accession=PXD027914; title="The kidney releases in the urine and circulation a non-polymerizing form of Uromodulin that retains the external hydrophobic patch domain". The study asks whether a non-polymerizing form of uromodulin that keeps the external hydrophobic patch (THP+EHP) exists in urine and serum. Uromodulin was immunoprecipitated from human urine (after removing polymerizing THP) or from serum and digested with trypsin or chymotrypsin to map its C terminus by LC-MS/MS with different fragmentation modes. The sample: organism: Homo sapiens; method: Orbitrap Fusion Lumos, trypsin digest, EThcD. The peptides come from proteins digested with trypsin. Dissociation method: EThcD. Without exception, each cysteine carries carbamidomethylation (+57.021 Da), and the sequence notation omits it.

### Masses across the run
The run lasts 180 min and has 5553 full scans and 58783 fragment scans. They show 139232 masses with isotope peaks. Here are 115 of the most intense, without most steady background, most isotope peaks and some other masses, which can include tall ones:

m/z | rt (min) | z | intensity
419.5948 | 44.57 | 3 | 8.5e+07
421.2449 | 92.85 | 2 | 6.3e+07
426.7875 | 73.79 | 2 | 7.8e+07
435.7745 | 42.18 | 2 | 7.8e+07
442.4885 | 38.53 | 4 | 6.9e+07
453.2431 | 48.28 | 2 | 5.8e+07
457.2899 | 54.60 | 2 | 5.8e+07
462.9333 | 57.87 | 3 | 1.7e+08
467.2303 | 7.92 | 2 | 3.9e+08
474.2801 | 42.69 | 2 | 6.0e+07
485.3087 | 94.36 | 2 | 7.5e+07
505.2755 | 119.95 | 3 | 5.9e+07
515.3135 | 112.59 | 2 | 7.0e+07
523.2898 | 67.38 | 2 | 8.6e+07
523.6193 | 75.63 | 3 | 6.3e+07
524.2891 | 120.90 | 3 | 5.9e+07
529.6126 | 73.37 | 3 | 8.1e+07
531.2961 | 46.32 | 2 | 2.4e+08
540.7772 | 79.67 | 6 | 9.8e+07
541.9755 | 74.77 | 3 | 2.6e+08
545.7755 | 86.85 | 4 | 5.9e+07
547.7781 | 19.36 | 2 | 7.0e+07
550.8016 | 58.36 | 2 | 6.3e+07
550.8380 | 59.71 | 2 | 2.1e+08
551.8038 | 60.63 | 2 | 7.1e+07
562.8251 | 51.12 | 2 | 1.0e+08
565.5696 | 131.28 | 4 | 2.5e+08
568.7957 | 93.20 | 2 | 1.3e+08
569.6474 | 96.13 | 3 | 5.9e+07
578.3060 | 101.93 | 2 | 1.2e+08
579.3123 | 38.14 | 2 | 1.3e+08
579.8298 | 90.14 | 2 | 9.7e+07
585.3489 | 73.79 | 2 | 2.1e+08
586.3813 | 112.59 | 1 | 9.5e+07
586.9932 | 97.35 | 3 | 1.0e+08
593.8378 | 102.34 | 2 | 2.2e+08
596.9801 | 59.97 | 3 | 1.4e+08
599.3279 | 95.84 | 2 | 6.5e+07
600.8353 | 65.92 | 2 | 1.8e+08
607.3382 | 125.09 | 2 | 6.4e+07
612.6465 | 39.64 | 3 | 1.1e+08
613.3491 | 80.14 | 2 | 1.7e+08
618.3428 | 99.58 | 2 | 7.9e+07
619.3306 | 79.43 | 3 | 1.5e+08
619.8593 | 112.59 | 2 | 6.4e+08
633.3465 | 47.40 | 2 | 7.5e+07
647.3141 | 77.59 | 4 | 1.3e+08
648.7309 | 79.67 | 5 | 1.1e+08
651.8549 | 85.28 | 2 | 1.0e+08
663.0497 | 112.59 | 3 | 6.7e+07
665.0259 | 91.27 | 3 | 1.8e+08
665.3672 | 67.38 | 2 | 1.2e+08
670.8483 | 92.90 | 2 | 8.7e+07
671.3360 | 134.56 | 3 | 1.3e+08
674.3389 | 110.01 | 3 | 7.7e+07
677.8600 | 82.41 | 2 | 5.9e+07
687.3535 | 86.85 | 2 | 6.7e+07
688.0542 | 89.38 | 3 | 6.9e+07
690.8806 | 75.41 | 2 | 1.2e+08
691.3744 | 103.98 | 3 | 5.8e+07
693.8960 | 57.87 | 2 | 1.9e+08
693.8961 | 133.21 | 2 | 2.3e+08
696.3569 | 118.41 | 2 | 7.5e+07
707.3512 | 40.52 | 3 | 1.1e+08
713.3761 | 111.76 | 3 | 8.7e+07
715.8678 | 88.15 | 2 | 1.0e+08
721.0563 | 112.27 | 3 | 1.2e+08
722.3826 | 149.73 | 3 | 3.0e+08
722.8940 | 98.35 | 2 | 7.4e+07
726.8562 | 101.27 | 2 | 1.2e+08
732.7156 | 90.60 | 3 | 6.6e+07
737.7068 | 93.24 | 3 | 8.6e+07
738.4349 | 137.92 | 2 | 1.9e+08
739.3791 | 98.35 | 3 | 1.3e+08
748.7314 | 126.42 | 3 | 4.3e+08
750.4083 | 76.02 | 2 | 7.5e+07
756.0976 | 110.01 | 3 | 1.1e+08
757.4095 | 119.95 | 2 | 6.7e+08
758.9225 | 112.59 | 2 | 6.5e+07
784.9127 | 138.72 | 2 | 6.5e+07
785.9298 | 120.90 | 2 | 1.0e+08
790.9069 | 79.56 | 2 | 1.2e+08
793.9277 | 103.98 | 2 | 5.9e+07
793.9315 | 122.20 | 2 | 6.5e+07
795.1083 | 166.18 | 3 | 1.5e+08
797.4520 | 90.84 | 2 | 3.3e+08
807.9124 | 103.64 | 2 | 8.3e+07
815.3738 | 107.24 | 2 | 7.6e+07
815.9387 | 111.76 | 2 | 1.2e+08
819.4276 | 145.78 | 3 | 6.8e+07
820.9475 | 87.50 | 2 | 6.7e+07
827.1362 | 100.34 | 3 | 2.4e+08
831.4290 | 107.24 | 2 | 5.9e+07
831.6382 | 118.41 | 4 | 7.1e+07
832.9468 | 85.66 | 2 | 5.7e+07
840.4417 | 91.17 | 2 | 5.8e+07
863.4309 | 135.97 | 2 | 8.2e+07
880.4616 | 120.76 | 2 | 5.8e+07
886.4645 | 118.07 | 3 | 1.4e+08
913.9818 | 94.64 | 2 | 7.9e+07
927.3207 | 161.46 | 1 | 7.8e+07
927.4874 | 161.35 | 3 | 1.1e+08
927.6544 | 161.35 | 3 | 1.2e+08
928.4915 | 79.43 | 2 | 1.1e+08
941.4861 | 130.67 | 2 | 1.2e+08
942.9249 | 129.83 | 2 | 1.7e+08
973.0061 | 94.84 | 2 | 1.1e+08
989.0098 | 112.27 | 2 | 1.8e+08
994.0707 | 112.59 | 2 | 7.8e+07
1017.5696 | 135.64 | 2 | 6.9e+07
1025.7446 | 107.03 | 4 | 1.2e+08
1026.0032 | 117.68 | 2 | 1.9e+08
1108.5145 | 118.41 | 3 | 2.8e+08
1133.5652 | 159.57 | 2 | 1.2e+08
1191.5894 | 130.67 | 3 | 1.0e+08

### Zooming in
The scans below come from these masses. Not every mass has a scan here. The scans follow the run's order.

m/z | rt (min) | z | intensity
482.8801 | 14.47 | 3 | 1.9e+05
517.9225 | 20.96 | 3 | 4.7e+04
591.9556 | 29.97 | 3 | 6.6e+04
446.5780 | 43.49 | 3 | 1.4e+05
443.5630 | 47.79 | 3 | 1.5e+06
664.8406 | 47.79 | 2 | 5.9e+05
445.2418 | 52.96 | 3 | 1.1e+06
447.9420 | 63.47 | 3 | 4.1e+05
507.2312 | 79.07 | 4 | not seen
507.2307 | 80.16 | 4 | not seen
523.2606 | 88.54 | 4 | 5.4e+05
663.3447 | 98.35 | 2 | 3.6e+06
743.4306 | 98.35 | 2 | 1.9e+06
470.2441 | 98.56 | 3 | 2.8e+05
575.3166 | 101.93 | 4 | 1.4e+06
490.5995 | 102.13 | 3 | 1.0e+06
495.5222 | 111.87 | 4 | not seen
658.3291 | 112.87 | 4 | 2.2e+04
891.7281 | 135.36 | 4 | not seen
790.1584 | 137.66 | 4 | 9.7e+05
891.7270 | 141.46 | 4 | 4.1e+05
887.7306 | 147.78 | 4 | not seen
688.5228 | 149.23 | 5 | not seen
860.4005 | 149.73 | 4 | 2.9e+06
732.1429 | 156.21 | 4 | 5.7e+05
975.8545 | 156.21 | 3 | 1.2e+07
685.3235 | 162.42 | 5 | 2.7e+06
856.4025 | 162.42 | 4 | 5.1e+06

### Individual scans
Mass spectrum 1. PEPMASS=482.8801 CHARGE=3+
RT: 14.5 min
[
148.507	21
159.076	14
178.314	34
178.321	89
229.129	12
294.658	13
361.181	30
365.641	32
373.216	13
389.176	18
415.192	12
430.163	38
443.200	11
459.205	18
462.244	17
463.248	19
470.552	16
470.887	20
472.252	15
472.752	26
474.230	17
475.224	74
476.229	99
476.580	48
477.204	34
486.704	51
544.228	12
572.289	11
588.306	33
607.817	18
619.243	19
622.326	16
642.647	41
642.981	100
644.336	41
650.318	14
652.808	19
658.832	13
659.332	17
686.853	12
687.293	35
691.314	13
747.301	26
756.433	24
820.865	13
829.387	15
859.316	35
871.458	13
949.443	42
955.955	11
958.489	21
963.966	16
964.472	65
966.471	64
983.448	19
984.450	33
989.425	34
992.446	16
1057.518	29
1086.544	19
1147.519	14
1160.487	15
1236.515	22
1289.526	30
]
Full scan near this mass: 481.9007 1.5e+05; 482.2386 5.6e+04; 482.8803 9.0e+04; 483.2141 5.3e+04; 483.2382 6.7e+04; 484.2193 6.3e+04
Putative IDs:
1. GHEDYQEINGER [near certain]
Labelled peaks:
- 475.224: y4+
- 486.704: b8++
- 430.163: b7++
- 687.293: z11++
- 859.316: b7+
- 989.425: c8+
- 477.204: precursor-NH3+++
- 588.306: y5+
- 365.641: b6++
- 361.181: y3+
- 1289.526: c11+
- 747.301: c6+
- 1236.515: z10+
- 619.243: c5+
- 459.205: z4+
- 992.446: z8+
- 1160.487: c10+
- 829.387: z7+
- 294.658: y5++
- 415.192: z7++
- 572.289: z5+

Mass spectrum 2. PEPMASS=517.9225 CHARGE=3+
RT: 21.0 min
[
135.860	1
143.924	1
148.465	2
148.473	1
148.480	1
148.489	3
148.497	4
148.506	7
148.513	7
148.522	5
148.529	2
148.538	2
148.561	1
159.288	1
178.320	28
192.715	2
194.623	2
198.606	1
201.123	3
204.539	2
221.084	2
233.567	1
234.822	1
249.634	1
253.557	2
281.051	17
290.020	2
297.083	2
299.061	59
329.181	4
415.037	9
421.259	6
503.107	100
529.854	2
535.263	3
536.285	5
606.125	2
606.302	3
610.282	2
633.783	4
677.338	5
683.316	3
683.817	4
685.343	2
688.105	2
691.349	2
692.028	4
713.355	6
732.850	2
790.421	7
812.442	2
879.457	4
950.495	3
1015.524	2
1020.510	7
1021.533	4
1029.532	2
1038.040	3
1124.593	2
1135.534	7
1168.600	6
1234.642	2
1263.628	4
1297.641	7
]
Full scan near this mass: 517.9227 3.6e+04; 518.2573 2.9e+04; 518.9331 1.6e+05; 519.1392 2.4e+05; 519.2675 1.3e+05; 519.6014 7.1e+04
Putative IDs:
1. AVVMISHGMAEHGGR [toss-up]
Labelled peaks:
- 633.783: z12++
- 683.817: z13++ iso1
- 683.316: z13++
- 610.282: z6+
- 812.442: c8+
- 732.850: z14++

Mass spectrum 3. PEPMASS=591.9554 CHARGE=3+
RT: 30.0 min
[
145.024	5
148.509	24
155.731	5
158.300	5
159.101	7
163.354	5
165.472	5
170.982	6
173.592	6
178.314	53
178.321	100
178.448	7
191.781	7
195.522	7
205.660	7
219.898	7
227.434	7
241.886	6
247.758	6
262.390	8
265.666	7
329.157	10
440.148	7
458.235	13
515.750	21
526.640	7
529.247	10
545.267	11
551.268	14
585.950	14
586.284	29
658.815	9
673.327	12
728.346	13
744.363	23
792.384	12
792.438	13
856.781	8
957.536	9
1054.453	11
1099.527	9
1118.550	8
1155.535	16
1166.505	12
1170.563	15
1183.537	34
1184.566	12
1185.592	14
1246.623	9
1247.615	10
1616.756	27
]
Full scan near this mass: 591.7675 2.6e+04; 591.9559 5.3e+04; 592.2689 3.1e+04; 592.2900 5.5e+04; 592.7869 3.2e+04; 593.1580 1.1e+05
Putative IDs:
1. SSHYIASNGIAQSPEGR [near certain]
Labelled peaks:
- 586.284: precursor-NH3+++
- 1616.756: c16+
- 744.363: y7+
- 515.750: b10++
- 1170.563: z12+
- 585.950: precursor-H2O+++
- 551.268: b11++
- 728.346: z7+
- 458.235: y4+
- 792.384: z15++
- 673.327: y6+
- 545.267: y5+
- 529.247: z5+
- 329.157: c3+
- 658.815: b13++
- 1099.527: z11+
- 1246.623: c12+
- 1118.550: c11+
- 159.101: z1+

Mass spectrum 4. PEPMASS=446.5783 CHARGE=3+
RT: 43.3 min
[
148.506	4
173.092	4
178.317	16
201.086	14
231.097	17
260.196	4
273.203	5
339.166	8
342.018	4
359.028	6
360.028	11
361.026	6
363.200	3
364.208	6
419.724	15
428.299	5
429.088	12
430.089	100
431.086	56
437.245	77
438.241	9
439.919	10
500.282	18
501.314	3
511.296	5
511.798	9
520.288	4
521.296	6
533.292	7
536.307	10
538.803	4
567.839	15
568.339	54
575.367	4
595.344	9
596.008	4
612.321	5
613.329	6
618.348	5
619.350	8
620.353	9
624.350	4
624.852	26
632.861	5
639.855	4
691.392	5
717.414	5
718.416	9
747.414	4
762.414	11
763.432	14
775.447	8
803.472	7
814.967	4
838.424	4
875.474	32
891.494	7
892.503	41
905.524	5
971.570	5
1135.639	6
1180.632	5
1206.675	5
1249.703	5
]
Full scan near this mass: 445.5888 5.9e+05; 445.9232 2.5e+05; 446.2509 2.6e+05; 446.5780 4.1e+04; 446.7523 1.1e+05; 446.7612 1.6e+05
Putative IDs:
1. VRLDEPQPDLR [very likely]
Labelled peaks:
- 500.282: y4+
- 419.724: b7++
- 364.208: c6++
- 613.329: b5+
- 1180.632: c10+
- 612.321: z5+
- 273.203: c2+
- 838.424: z7+
- 501.314: c4+
- 363.200: y6++

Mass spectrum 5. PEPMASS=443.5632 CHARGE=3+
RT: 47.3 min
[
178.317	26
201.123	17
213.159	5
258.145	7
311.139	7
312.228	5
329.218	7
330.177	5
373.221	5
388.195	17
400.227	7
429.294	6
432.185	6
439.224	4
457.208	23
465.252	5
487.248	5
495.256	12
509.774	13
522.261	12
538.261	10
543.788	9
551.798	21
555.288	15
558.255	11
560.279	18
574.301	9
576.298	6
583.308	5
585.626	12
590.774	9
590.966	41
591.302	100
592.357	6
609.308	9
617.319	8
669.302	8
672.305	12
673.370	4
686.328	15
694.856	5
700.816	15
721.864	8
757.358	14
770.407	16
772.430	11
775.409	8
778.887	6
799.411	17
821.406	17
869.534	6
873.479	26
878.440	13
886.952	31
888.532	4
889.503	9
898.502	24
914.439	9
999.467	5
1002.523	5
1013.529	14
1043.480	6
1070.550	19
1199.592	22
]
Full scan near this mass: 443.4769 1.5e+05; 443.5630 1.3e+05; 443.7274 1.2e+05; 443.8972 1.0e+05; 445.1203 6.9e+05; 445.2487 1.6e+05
Putative IDs:
1. YFETLVKDGEK [near certain]
Labelled peaks:
- 873.479: z8+
- 898.502: c7+
- 457.208: c3+
- 1199.592: c10+
- 1070.550: c9+
- 560.279: z5+
- 770.407: c6+
- 1013.529: c8+
- 509.774: y9++
- 772.430: z7+
- 558.255: c4+
- 889.503: y8+
- 574.301: y10-H2O++
- 311.139: b2+
- 258.145: y2-H2O+
- 432.185: z4+
- 576.298: y5+
- 1002.523: z9+
- 583.308: y10++
- 330.177: z6++

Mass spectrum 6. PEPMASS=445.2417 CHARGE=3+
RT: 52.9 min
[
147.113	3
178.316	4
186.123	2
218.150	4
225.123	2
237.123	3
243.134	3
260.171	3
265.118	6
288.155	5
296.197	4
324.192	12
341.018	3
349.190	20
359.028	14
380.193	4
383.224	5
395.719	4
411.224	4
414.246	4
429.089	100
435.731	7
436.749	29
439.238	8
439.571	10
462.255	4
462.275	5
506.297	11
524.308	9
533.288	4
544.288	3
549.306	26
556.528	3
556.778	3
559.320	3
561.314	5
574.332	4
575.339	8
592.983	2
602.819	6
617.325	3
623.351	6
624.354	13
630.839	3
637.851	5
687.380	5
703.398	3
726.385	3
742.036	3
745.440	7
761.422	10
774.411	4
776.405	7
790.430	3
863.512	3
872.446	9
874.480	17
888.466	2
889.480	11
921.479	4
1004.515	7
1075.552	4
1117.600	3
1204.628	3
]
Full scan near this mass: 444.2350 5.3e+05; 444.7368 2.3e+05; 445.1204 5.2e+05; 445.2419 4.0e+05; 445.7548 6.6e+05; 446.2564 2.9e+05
Putative IDs:
1. GKGGPFSQLDLSK [near certain]
Labelled peaks:
- 889.480: c9+
- 439.571: precursor-NH3+++
- 439.238: precursor-H2O+++
- 575.339: y5+
- 1004.515: c10+
- 776.405: c8+
- 602.819: c12++
- 561.314: c6+
- 687.380: z6+
- 462.255: y4+
- 1075.552: z10+
- 380.193: b8++
- 774.411: z7+
- 921.479: z8+
- 395.719: y7++
- 414.246: c5+
- 790.430: y7+
- 703.398: y6+
- 559.320: z5+
- 1117.600: c11+
- 544.288: b6+
- 1204.628: c12+
- 260.171: c3+
- 147.113: y1+
- 630.839: z12++
- 186.123: b2+

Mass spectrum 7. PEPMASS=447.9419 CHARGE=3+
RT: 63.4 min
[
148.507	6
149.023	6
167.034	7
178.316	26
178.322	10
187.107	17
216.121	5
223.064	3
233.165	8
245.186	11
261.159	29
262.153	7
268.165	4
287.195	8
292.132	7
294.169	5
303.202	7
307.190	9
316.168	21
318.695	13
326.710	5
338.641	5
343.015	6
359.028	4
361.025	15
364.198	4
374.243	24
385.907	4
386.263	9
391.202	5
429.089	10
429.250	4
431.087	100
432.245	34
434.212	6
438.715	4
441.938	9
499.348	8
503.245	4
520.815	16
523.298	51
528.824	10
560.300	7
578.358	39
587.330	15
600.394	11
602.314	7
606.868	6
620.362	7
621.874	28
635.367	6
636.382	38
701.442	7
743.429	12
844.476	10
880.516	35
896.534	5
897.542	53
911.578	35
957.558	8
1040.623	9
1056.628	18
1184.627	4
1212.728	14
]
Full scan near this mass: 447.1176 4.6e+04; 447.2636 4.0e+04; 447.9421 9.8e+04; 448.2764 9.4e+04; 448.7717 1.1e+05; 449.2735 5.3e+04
Putative IDs:
1. VSVALIEGQLGKK [very likely]
Labelled peaks:
- 578.358: y11++
- 621.874: y12++
- 374.243: c4+
- 187.107: b2+
- 520.815: z10++
- 1212.728: c12+
- 528.824: y10++
- 307.190: y6-NH3++
- 1040.623: z10+
- 441.938: precursor-H2O+++
- 303.202: c3+
- 606.868: c12++
- 385.907: y11+++
- 268.165: b3-H2O+

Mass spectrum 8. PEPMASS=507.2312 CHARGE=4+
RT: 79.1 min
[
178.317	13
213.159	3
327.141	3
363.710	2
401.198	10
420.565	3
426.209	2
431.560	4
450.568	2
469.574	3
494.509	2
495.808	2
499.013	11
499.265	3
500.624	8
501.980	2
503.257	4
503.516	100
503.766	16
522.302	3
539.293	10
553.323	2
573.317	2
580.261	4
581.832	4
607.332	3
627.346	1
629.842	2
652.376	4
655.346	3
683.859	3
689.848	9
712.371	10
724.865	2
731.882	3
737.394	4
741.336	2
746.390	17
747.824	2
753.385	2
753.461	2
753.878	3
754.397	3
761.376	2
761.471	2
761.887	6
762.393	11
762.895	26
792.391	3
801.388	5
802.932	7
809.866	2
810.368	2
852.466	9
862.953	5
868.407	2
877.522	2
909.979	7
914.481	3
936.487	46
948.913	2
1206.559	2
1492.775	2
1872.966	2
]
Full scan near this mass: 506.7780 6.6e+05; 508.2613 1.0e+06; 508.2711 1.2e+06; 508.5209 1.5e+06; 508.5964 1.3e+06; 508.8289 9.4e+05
Putative IDs:
1. TWLDEHGVSYEFHDYK [very likely]
Labelled peaks:
- 580.261: y14+++
- 810.368: c13++ iso1
- 741.336: c12++
- 747.824: z12++
- 948.913: c15++
- 809.866: c13++

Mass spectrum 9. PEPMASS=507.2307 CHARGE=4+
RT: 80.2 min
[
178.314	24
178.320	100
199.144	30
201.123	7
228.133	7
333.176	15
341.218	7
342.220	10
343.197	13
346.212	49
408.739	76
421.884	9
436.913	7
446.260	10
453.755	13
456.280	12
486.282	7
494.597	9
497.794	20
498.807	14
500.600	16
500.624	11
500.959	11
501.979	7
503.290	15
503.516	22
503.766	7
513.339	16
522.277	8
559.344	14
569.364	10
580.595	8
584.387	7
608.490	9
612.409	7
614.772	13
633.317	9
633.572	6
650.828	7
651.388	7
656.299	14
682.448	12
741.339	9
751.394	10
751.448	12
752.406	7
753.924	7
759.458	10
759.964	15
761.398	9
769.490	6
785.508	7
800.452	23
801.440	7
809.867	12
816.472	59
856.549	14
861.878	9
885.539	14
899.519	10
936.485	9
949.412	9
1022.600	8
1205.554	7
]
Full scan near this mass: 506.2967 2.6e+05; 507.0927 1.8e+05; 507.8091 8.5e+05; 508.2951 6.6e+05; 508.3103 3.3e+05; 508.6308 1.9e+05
Putative IDs:
1. TWLDEHGVSYEFHDYK [very likely]
Labelled peaks:
- 614.772: z10++
- 809.867: c13++
- 861.878: z14++
- 741.339: c12++
- 1205.554: c10+

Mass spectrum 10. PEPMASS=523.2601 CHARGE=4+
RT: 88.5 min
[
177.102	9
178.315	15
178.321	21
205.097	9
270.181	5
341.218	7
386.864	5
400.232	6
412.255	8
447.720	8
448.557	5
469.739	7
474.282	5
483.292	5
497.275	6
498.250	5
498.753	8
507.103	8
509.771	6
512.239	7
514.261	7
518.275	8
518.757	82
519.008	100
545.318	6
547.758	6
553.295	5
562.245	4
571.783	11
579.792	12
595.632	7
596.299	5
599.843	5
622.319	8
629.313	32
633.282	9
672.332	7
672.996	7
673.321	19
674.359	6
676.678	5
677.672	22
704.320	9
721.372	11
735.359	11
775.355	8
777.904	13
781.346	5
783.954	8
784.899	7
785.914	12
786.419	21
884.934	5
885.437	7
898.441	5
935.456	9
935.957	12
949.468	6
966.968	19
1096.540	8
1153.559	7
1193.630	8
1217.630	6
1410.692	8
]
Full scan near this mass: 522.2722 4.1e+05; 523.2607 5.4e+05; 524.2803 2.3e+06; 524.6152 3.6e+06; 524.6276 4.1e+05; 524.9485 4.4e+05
Putative IDs:
1. GFTALDAAGQFGVFHSTAHR [near certain]
Labelled peaks:
- 519.008: precursor-NH3++++
- 518.757: precursor-H2O++++
- 629.313: y18+++
- 966.968: c19++
- 579.792: y10++
- 935.957: z18++ iso1
- 735.359: z14++
- 571.783: z10++
- 205.097: b2+
- 177.102: a2+
- 935.456: z18++
- 1096.540: c11+
- 622.319: c6+
- 595.632: y17+++
- 672.996: z19+++
- 885.437: z17++ iso1
- 672.332: y12++
- 1153.559: c12+
- 469.739: z8++
- 949.468: c10+
- 448.557: y12+++
- 498.250: z9++
- 386.864: y10+++
- 898.441: c18++
- 884.934: z17++

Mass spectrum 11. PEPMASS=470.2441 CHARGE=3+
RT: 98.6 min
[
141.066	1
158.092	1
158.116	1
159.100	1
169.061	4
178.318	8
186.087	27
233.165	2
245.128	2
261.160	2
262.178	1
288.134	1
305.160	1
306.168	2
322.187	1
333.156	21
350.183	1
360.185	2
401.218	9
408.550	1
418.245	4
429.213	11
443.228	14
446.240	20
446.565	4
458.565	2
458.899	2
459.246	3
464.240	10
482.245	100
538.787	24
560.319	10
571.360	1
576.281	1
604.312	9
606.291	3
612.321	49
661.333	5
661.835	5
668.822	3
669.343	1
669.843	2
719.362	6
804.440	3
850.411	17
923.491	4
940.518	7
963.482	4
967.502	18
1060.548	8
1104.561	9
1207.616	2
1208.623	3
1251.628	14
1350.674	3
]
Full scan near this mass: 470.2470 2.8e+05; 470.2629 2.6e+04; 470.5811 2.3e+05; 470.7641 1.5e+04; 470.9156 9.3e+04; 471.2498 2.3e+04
Putative IDs:
1. ANFIPFPYHFR [near certain]
Labelled peaks:
- 482.245: y7++
- 612.321: y9++
- 186.087: b2+
- 538.787: y8++
- 333.156: b3+
- 446.240: b4+
- 967.502: c8+
- 850.411: z6+
- 1251.628: c10+
- 443.228: z3+
- 429.213: b4-NH3+
- 560.319: c5+
- 464.240: precursor-H2O+++
- 1104.561: c9+
- 604.312: z9++
- 1060.548: z8+
- 719.362: y5+
- 661.835: z10++ iso1
- 661.333: z10++
- 963.482: y7+
- 418.245: a4+
- 169.061: b2-NH3+
- 446.565: y10+++
- 606.291: z4+
- 459.246: y3+
- 804.440: c7+
- 1208.623: z9+H+
- 360.185: y5++
- 245.128: int PF
- 306.168: z2+
- 261.160: int FI
- 1207.616: z9+
- 233.165: int FI-CO
- 408.550: y9+++
- 322.187: y2+
- 158.092: a2+
- 350.183: c3+
- 669.343: y10++
- 305.160: a3+
- 159.100: z1+

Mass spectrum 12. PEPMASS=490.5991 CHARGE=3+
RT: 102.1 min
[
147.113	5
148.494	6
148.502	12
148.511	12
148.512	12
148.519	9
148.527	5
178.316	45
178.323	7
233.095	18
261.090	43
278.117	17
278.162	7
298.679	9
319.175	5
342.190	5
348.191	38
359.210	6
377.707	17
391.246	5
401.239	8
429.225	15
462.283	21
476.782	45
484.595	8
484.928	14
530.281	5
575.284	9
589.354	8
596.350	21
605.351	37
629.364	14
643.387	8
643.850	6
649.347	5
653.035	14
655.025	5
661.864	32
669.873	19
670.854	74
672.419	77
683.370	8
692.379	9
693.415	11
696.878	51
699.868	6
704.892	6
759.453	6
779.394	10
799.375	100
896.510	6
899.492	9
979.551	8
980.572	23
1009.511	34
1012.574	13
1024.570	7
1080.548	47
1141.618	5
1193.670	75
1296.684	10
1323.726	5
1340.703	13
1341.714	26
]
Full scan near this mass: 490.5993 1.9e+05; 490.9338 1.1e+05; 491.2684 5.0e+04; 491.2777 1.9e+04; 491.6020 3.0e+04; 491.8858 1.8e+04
Putative IDs:
1. MESPLHSLPALFK [near certain]
Labelled peaks:
- 799.375: c7+
- 672.419: z6+
- 1193.670: z11+
- 670.854: c12++
- 1080.548: c10+
- 261.090: b2+
- 605.351: y11++
- 1009.511: c9+
- 661.864: z12++
- 462.283: z4+
- 596.350: y11-H2O++
- 669.873: y12++
- 233.095: a2+
- 278.117: c2+
- 1340.703: c12+
- 575.284: c5+
- 484.595: precursor-H2O+++
- 278.162: z2+
- 896.510: z8+
- 759.453: z7+
- 1323.726: z12+H+
- 391.246: z3+
- 147.113: y1+

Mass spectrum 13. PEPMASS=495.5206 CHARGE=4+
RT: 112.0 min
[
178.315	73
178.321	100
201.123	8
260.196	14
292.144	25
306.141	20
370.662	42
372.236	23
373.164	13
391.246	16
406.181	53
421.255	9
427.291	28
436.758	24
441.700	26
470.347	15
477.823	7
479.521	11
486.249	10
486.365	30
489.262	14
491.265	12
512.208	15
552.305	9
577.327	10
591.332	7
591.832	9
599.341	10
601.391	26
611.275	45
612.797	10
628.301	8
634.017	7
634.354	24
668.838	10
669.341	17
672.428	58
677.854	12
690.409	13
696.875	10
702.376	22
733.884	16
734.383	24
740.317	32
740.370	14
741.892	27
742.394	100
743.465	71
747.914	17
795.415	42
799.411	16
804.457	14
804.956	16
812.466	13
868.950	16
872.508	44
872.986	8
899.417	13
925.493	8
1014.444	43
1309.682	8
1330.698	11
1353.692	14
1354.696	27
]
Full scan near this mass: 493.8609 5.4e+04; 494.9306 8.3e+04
Putative IDs:
1. M[Oxidation]AHIELASPVAHIWFLK [near certain]
Labelled peaks:
- 795.415: c14++
- 702.376: c13++
- 747.914: z13++
- 391.246: z3+
- 804.956: z14++ iso1
- 868.950: c15++
- 799.411: c7+
- 260.196: y2+
- 804.457: z14++
- 812.466: y14++
- 690.409: z5+
- 373.164: c3+
- 491.265: precursor-NH3++++
- 479.521: precursor-CH4SO++++
- 599.341: y10++
- 486.249: c4+
- 577.327: z4+
- 591.832: z10++ iso1
- 872.986: z15++
- 925.493: c16++
- 591.332: z10++

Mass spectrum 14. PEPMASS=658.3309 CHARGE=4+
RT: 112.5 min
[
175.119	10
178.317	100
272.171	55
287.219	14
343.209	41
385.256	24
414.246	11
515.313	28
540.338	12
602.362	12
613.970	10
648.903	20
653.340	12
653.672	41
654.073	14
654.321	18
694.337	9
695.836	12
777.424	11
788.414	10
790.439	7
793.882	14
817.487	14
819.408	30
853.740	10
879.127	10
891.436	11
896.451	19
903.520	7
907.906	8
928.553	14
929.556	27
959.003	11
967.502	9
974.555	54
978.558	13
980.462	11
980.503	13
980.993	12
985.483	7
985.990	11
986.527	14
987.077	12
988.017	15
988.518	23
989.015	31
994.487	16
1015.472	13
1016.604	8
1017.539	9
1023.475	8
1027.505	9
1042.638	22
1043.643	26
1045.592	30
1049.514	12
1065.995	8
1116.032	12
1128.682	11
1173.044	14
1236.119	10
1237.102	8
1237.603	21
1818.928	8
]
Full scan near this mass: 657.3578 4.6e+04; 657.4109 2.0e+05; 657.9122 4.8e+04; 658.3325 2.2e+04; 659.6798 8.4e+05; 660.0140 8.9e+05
Putative IDs:
1. RLDVTSKDEFGEVGSAFNQFVER [very likely]
Labelled peaks:
- 819.408: c15++
- 1237.603: z11+
- 654.321: precursor-NH3++++ iso1
- 994.487: z8+
- 654.073: precursor-NH3++++
- 793.882: y14++
- 1173.044: z21++
- 817.487: c7+
- 287.219: c2+
- 1015.472: z18++
- 1049.514: c19++
- 602.362: c5+
- 985.990: c18++ iso1
- 175.119: y1+
- 694.337: b19+++
- 1027.505: b9-NH3+
- 1023.475: y18++
- 1065.995: z19++
- 907.906: z16++
- 1237.102: c22++
- 985.483: c18++

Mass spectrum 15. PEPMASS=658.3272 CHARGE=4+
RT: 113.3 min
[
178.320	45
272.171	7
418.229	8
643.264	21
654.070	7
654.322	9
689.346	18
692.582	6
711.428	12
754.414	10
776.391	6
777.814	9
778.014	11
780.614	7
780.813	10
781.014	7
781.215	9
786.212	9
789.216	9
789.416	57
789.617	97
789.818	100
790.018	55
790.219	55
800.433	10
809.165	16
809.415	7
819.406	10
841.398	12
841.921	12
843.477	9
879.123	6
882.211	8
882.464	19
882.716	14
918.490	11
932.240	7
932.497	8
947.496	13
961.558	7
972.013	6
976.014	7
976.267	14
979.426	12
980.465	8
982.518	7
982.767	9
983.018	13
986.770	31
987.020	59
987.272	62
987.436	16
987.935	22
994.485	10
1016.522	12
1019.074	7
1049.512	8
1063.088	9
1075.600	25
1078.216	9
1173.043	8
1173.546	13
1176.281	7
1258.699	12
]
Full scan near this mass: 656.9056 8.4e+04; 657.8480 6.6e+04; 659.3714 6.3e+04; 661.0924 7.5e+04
The same precursor as scan 14. Shared peaks include that scan's c15++, c19++, z8+ and z21++.
Putative IDs:
1. RLDVTSKDEFGEVGSAFNQFVER [toss-up]
Labelled peaks:
- 689.346: b12++
- 1173.546: z21++ iso1
- 819.406: c15++
- 994.485: z8+
- 654.322: precursor-NH3++++ iso1
- 1173.043: z21++
- 1049.512: c19++
- 654.070: precursor-NH3++++
- 776.391: z6+

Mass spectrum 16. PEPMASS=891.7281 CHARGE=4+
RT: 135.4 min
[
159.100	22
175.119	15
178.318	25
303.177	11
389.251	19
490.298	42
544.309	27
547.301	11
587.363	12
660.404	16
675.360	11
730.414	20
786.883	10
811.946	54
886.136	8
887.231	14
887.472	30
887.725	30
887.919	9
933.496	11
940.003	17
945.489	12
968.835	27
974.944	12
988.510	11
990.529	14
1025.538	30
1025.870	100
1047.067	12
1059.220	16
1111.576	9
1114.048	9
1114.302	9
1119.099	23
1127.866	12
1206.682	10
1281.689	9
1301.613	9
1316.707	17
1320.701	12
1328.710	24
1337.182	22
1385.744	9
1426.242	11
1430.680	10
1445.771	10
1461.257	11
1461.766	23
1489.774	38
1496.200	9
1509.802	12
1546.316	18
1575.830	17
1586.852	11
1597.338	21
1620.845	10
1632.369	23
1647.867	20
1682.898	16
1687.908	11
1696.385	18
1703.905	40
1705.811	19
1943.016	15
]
Putative IDs:
1. REIMQHIAPLGPVYQAGTLSGNPLAM[Oxidation]AAGLTTLR [near certain]
Labelled peaks:
- 1025.870: b30+++ iso1
- 811.946: c14++
- 490.298: y4+
- 1703.905: c33++
- 1489.774: c29++
- 887.472: precursor-NH3++++
- 887.725: precursor-NH3++++ iso1
- 1025.538: b30+++
- 968.835: b28+++
- 1328.710: z13+
- 1461.766: c28++ iso1
- 1119.099: c21++
- 159.100: z1+
- 730.414: c13++
- 389.251: y3+
- 1546.316: c30++
- 1696.385: z33++
- 940.003: c17++
- 1316.707: c25++
- 1059.220: b31+++
- 660.404: y6+
- 1943.016: z20+
- 175.119: y1+
- 990.529: c18++
- 887.231: precursor-H2O++++
- 1509.802: z30++
- 587.363: z5+
- 1047.067: c19++
- 1320.701: z27++
- 547.301: c4+
- 1461.257: c28++
- 675.360: c5+
- 1687.908: z17+H+
- 933.496: z9+
- 1586.852: z16+H+
- 303.177: c2+
- 1206.682: c10+
- 1445.771: z29++
- 1385.744: z14+

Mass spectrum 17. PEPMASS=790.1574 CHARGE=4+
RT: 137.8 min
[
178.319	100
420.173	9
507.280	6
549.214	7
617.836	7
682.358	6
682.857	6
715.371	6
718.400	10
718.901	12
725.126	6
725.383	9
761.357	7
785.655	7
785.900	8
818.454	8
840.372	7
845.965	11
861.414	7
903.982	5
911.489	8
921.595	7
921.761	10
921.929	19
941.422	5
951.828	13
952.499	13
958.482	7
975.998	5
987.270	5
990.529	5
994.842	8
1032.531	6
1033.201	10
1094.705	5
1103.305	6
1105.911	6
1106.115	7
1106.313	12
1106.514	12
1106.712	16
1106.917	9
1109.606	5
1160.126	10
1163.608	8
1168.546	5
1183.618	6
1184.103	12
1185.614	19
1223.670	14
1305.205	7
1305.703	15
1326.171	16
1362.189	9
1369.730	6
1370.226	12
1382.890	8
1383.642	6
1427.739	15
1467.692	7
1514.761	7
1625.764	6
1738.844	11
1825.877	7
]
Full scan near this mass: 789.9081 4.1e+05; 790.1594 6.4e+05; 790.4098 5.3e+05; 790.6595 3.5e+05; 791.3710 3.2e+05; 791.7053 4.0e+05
Putative IDs:
1. TGEDEYKTLDLADSSLSEAQLIAAIAAHPK [very likely]
Labelled peaks:
- 921.929: c17++
- 1427.739: z27++
- 1305.703: z25++
- 1223.670: y24-NH3++
- 1370.226: z26++
- 845.965: z17++
- 1160.126: z23++
- 420.173: c4+
- 1362.189: c26++
- 785.900: precursor-NH3++++
- 911.489: y18++
- 1514.761: c29++
- 840.372: c7+
- 785.655: precursor-H2O++++
- 549.214: c5+
- 1305.205: y25-NH3++
- 507.280: z5+
- 1369.730: y26-NH3++
- 1109.606: z22++
- 941.422: c8+

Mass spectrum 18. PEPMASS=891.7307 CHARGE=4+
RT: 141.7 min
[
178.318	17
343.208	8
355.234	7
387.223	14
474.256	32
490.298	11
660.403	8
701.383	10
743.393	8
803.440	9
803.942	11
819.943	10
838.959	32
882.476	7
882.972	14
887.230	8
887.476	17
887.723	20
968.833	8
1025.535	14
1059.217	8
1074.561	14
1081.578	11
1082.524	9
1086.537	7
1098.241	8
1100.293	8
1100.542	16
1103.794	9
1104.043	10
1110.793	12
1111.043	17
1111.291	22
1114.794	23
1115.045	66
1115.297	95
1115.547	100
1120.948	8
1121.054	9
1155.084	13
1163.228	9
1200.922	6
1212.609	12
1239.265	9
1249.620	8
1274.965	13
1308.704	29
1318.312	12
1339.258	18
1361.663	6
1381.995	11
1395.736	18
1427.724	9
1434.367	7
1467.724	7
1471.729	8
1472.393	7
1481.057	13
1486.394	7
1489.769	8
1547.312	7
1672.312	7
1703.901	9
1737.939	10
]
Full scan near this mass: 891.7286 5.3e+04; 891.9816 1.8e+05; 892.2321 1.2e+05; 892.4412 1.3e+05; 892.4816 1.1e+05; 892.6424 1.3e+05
Putative IDs:
1. REIMQHIAPLGPVYQAGTLSGNPLAM[Oxidation]AAGLTTLR [long shot]
2. REIM[Oxidation]QHIAPLGPVYQAGTLSGNPLAMAAGLTTLR [long shot]
Too few site-determining ions to place the modification firmly.
Labelled peaks (best match):
- 887.723: precursor-NH3++++ iso1
- 887.476: precursor-NH3++++
- 1025.535: b30+++
- 490.298: y4+
- 701.383: y14++
- 1703.901: c33++
- 887.230: precursor-H2O++++
- 1489.769: c29++
- 660.403: y6+
- 1059.217: b31+++
- 968.833: b28+++
Another precursor seems to contribute: QLIQQNGLWQVSPLAS, 2+, precursor 891.48. Ions: b3+ 355.234, y4+ 387.223, y5+ 474.256, b9+ 1081.578, b11+ 1308.704, b12+ 1395.736, y13+ 1427.724

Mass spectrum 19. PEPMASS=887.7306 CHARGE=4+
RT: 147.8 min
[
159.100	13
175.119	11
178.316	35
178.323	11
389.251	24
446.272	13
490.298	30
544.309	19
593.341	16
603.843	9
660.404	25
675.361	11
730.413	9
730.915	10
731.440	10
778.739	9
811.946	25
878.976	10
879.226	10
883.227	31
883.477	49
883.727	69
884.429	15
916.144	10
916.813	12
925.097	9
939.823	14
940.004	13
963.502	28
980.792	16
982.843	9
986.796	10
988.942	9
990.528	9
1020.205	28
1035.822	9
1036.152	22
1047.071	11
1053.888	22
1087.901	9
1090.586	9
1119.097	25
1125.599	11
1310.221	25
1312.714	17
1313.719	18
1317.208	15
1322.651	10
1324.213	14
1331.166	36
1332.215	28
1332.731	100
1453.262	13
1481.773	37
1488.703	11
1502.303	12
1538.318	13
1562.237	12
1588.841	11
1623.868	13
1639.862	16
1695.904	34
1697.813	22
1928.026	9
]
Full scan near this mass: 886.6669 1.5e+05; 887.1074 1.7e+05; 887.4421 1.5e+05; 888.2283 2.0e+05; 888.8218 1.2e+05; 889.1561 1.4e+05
Relative to scan 16, the neutral mass is about 15.99 Da lighter. Shared peaks include scan 16's c18++, c19++, c21++, y1+, y3+, y4+, y6+ and z1+. Moved by the same mass, divided by the ion's charge: scan 16's b28+++ to 963.502, b30+++ to 1020.205, b31+++ to 1053.888, c28++ to 1453.262, c29++ to 1481.773.
Putative IDs:
1. REIMQHIAPLGPVYQAGTLSGNPLAMAAGLTTLR [near certain]
Labelled peaks:
- 883.727: precursor-NH3++++ iso1
- 883.477: precursor-NH3++++
- 1481.773: c29++
- 1695.904: c33++
- 883.227: precursor-H2O++++
- 490.298: y4+
- 963.502: b28+++
- 1020.205: b30+++
- 1119.097: c21++
- 811.946: c14++
- 660.404: y6+
- 389.251: y3+
- 1053.888: b31+++
- 1313.719: z13+H+
- 1312.714: z13+
- 939.823: b27+++
- 1538.318: c30++
- 940.004: c17++
- 1623.868: z32++
- 159.100: z1+
- 1453.262: c28++
- 1047.071: c19++
- 1588.841: c31++
- 175.119: y1+
- 675.361: c5+
- 731.440: y7+
- 916.144: b26+++
- 730.915: c13++ iso1
- 778.739: b22+++
- 603.843: c10++
- 990.528: c18++
- 730.413: c13++
- 1928.026: z20+H+
- 1090.586: c20++

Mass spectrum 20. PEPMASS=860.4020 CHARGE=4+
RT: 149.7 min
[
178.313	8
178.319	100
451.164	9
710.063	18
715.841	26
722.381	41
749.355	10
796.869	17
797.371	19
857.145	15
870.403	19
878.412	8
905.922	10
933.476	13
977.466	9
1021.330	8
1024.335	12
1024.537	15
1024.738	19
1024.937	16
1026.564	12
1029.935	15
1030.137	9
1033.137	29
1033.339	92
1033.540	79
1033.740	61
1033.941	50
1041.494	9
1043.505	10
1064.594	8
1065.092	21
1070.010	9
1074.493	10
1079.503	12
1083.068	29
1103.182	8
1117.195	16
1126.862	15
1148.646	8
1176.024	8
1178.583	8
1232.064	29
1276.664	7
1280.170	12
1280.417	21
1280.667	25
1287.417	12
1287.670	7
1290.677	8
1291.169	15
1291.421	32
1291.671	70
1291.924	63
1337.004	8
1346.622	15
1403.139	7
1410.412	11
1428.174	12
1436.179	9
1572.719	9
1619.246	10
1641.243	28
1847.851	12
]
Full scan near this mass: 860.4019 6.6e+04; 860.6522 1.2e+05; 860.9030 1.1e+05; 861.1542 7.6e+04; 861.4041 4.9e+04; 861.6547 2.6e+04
Putative IDs:
1. DAHPM[Oxidation]AVMCGVVGALSAFYHDSLDINNPQHR [likely]
2. DAHPMAVM[Oxidation]CGVVGALSAFYHDSLDINNPQHR [long shot]
Too few site-determining ions to place the modification firmly.
Labelled peaks (best match):
- 1232.064: c23++
- 1641.243: c30++
- 870.403: z14++
- 797.371: z13++ iso1
- 796.869: z13++
- 1428.174: z26++
- 1079.503: z29+++
- 1847.851: c18+
- 1074.493: c20++
- 905.922: z15++
- 749.355: z6+
- 977.466: z8+
- 1070.010: z19++
- 1436.179: y26++
- 1572.719: c29++
- 1041.494: z18++
- 878.412: y14++
- 1178.583: z10+H+
- 1103.182: z30+++
- 1403.139: c26++

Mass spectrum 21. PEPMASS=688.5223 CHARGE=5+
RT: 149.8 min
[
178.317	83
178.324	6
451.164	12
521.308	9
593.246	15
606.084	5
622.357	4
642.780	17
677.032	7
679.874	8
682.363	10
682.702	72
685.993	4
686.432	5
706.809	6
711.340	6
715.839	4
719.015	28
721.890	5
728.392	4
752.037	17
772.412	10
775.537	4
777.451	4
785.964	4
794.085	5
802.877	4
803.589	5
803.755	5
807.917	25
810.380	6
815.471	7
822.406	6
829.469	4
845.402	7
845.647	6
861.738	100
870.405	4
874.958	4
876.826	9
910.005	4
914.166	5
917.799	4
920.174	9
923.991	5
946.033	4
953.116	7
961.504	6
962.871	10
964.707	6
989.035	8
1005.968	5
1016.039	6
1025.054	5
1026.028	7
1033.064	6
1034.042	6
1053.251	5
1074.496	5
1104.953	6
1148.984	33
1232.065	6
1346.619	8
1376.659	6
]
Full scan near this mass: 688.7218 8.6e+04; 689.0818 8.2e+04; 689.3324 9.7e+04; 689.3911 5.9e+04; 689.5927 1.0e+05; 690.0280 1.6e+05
Putative IDs:
1. DAHPMAVM[Oxidation]CGVVGALSAFYHDSLDINNPQHR [long shot]
2. DAHPM[Oxidation]AVMCGVVGALSAFYHDSLDINNPQHR [long shot]
Too few site-determining ions to place the modification firmly.
Labelled peaks (best match):
- 719.015: y19+++
- 752.037: y20+++
- 642.780: b12++
- 593.246: b11++
- 706.809: b14++
- 1232.065: c23++
- 1074.496: c20++
- 1005.968: c19++
- 870.405: z14++

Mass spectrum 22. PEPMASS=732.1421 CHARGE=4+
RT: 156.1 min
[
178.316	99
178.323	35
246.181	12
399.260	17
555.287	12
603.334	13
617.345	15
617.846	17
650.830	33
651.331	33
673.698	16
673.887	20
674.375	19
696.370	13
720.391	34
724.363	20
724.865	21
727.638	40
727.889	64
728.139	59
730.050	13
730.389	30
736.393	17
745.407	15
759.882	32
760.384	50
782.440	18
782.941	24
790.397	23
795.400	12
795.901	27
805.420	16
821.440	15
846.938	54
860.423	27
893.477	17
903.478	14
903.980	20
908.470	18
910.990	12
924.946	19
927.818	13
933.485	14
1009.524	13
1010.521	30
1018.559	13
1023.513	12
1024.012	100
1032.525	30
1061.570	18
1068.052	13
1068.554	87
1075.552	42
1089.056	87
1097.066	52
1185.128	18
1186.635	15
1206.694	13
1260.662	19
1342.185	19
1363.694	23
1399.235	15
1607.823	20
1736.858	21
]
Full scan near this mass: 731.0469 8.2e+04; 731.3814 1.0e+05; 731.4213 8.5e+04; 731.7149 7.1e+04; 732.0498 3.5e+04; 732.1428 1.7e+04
Putative IDs:
1. LAESHTPLVATLLAEDAALTSTPEAYLK [very likely]
Labelled peaks:
- 727.889: precursor-NH3++++
- 728.139: precursor-NH3++++ iso1
- 846.938: y16++
- 727.638: precursor-H2O++++
- 720.391: y6+
- 782.941: c15++ iso1
- 790.397: y15++
- 1363.694: z13+
- 673.887: b13++
- 903.980: y17++ iso1
- 1342.185: c26++
- 1260.662: c25++
- 1061.570: c21++
- 908.470: y8+
- 782.440: c15++
- 399.260: int ATLL
- 617.846: b12++ iso1
- 893.477: b18-H2O++
- 805.420: z7+
- 821.440: y7+
- 617.345: b12++
- 1186.635: z23++
- 903.478: y17++
- 1009.524: y9+
- 910.990: c18++
- 555.287: c5+

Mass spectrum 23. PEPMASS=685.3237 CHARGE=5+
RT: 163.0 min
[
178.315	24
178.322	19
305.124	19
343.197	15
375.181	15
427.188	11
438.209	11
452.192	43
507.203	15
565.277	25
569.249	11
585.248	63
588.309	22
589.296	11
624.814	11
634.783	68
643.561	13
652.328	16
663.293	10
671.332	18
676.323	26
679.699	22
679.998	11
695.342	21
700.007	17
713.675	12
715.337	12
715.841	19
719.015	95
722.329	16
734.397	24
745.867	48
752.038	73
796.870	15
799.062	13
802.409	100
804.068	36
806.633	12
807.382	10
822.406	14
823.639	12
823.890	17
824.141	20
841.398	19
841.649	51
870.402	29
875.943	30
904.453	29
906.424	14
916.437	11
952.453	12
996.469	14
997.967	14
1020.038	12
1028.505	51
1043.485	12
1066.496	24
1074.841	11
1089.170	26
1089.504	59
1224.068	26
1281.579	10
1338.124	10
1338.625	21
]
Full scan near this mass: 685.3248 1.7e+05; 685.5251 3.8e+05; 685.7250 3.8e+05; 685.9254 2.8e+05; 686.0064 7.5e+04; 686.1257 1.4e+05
Putative IDs:
1. DAHPMAVMCGVVGALSAFYHDSLDINNPQHR [near certain]
Labelled peaks:
- 719.015: y19+++
- 752.038: y20+++
- 634.783: b12++
- 585.248: b11++
- 1089.504: c30+++ iso1
- 804.068: y22+++
- 870.402: c8+
- 1089.170: c30+++
- 1224.068: c23++
- 676.323: y17+++
- 1066.496: c20++
- 1338.625: c25++ iso1
- 715.841: z12++ iso1
- 700.007: y18+++
- 722.329: b7+
- 343.197: int ALSA
- 375.181: z6++
- 796.870: z13++
- 507.203: b9++
- 997.967: c19++
- 715.337: z12++
- 1043.485: c29+++
- 952.453: z26+++
- 713.675: z19+++
- 916.437: c18++
- 589.296: z10++
- 427.188: b8++
- 569.249: c5+
- 438.209: c4+
- 1281.579: c24++
- 807.382: c16++
- 1338.124: c25++
- 663.293: b13++

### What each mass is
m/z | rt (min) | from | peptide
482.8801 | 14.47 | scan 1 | GHEDYQEINGER
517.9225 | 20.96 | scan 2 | AVVMISHGMAEHGGR (uncertain)
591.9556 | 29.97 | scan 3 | SSHYIASNGIAQSPEGR
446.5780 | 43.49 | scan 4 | VRLDEPQPDLR
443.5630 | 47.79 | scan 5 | YFETLVKDGEK
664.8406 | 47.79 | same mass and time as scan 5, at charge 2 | YFETLVKDGEK
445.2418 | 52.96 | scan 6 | GKGGPFSQLDLSK
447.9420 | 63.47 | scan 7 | VSVALIEGQLGKK
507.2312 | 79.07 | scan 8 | TWLDEHGVSYEFHDYK
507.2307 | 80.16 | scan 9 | TWLDEHGVSYEFHDYK
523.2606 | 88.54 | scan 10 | GFTALDAAGQFGVFHSTAHR
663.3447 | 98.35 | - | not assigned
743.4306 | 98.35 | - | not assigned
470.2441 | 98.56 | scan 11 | ANFIPFPYHFR
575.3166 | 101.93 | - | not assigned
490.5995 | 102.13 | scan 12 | MESPLHSLPALFK
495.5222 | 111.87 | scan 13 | M[Oxidation]AHIELASPVAHIWFLK
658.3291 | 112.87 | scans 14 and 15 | RLDVTSKDEFGEVGSAFNQFVER
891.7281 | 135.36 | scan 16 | REIMQHIAPLGPVYQAGTLSGNPLAM[Oxidation]AAGLTTLR
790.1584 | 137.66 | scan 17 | TGEDEYKTLDLADSSLSEAQLIAAIAAHPK
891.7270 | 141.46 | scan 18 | REIMQHIAPLGPVYQAGTLSGNPLAM[Oxidation]AAGLTTLR (only a guess)
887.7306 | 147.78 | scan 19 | REIMQHIAPLGPVYQAGTLSGNPLAMAAGLTTLR
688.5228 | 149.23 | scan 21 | DAHPMAVM[Oxidation]CGVVGALSAFYHDSLDINNPQHR (only a guess)
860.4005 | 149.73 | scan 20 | DAHPM[Oxidation]AVMCGVVGALSAFYHDSLDINNPQHR (site uncertain)
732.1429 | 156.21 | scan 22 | LAESHTPLVATLLAEDAALTSTPEAYLK
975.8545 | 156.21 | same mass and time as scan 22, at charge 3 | LAESHTPLVATLLAEDAALTSTPEAYLK
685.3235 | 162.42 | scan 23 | DAHPMAVMCGVVGALSAFYHDSLDINNPQHR
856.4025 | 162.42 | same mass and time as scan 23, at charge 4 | DAHPMAVMCGVVGALSAFYHDSLDINNPQHR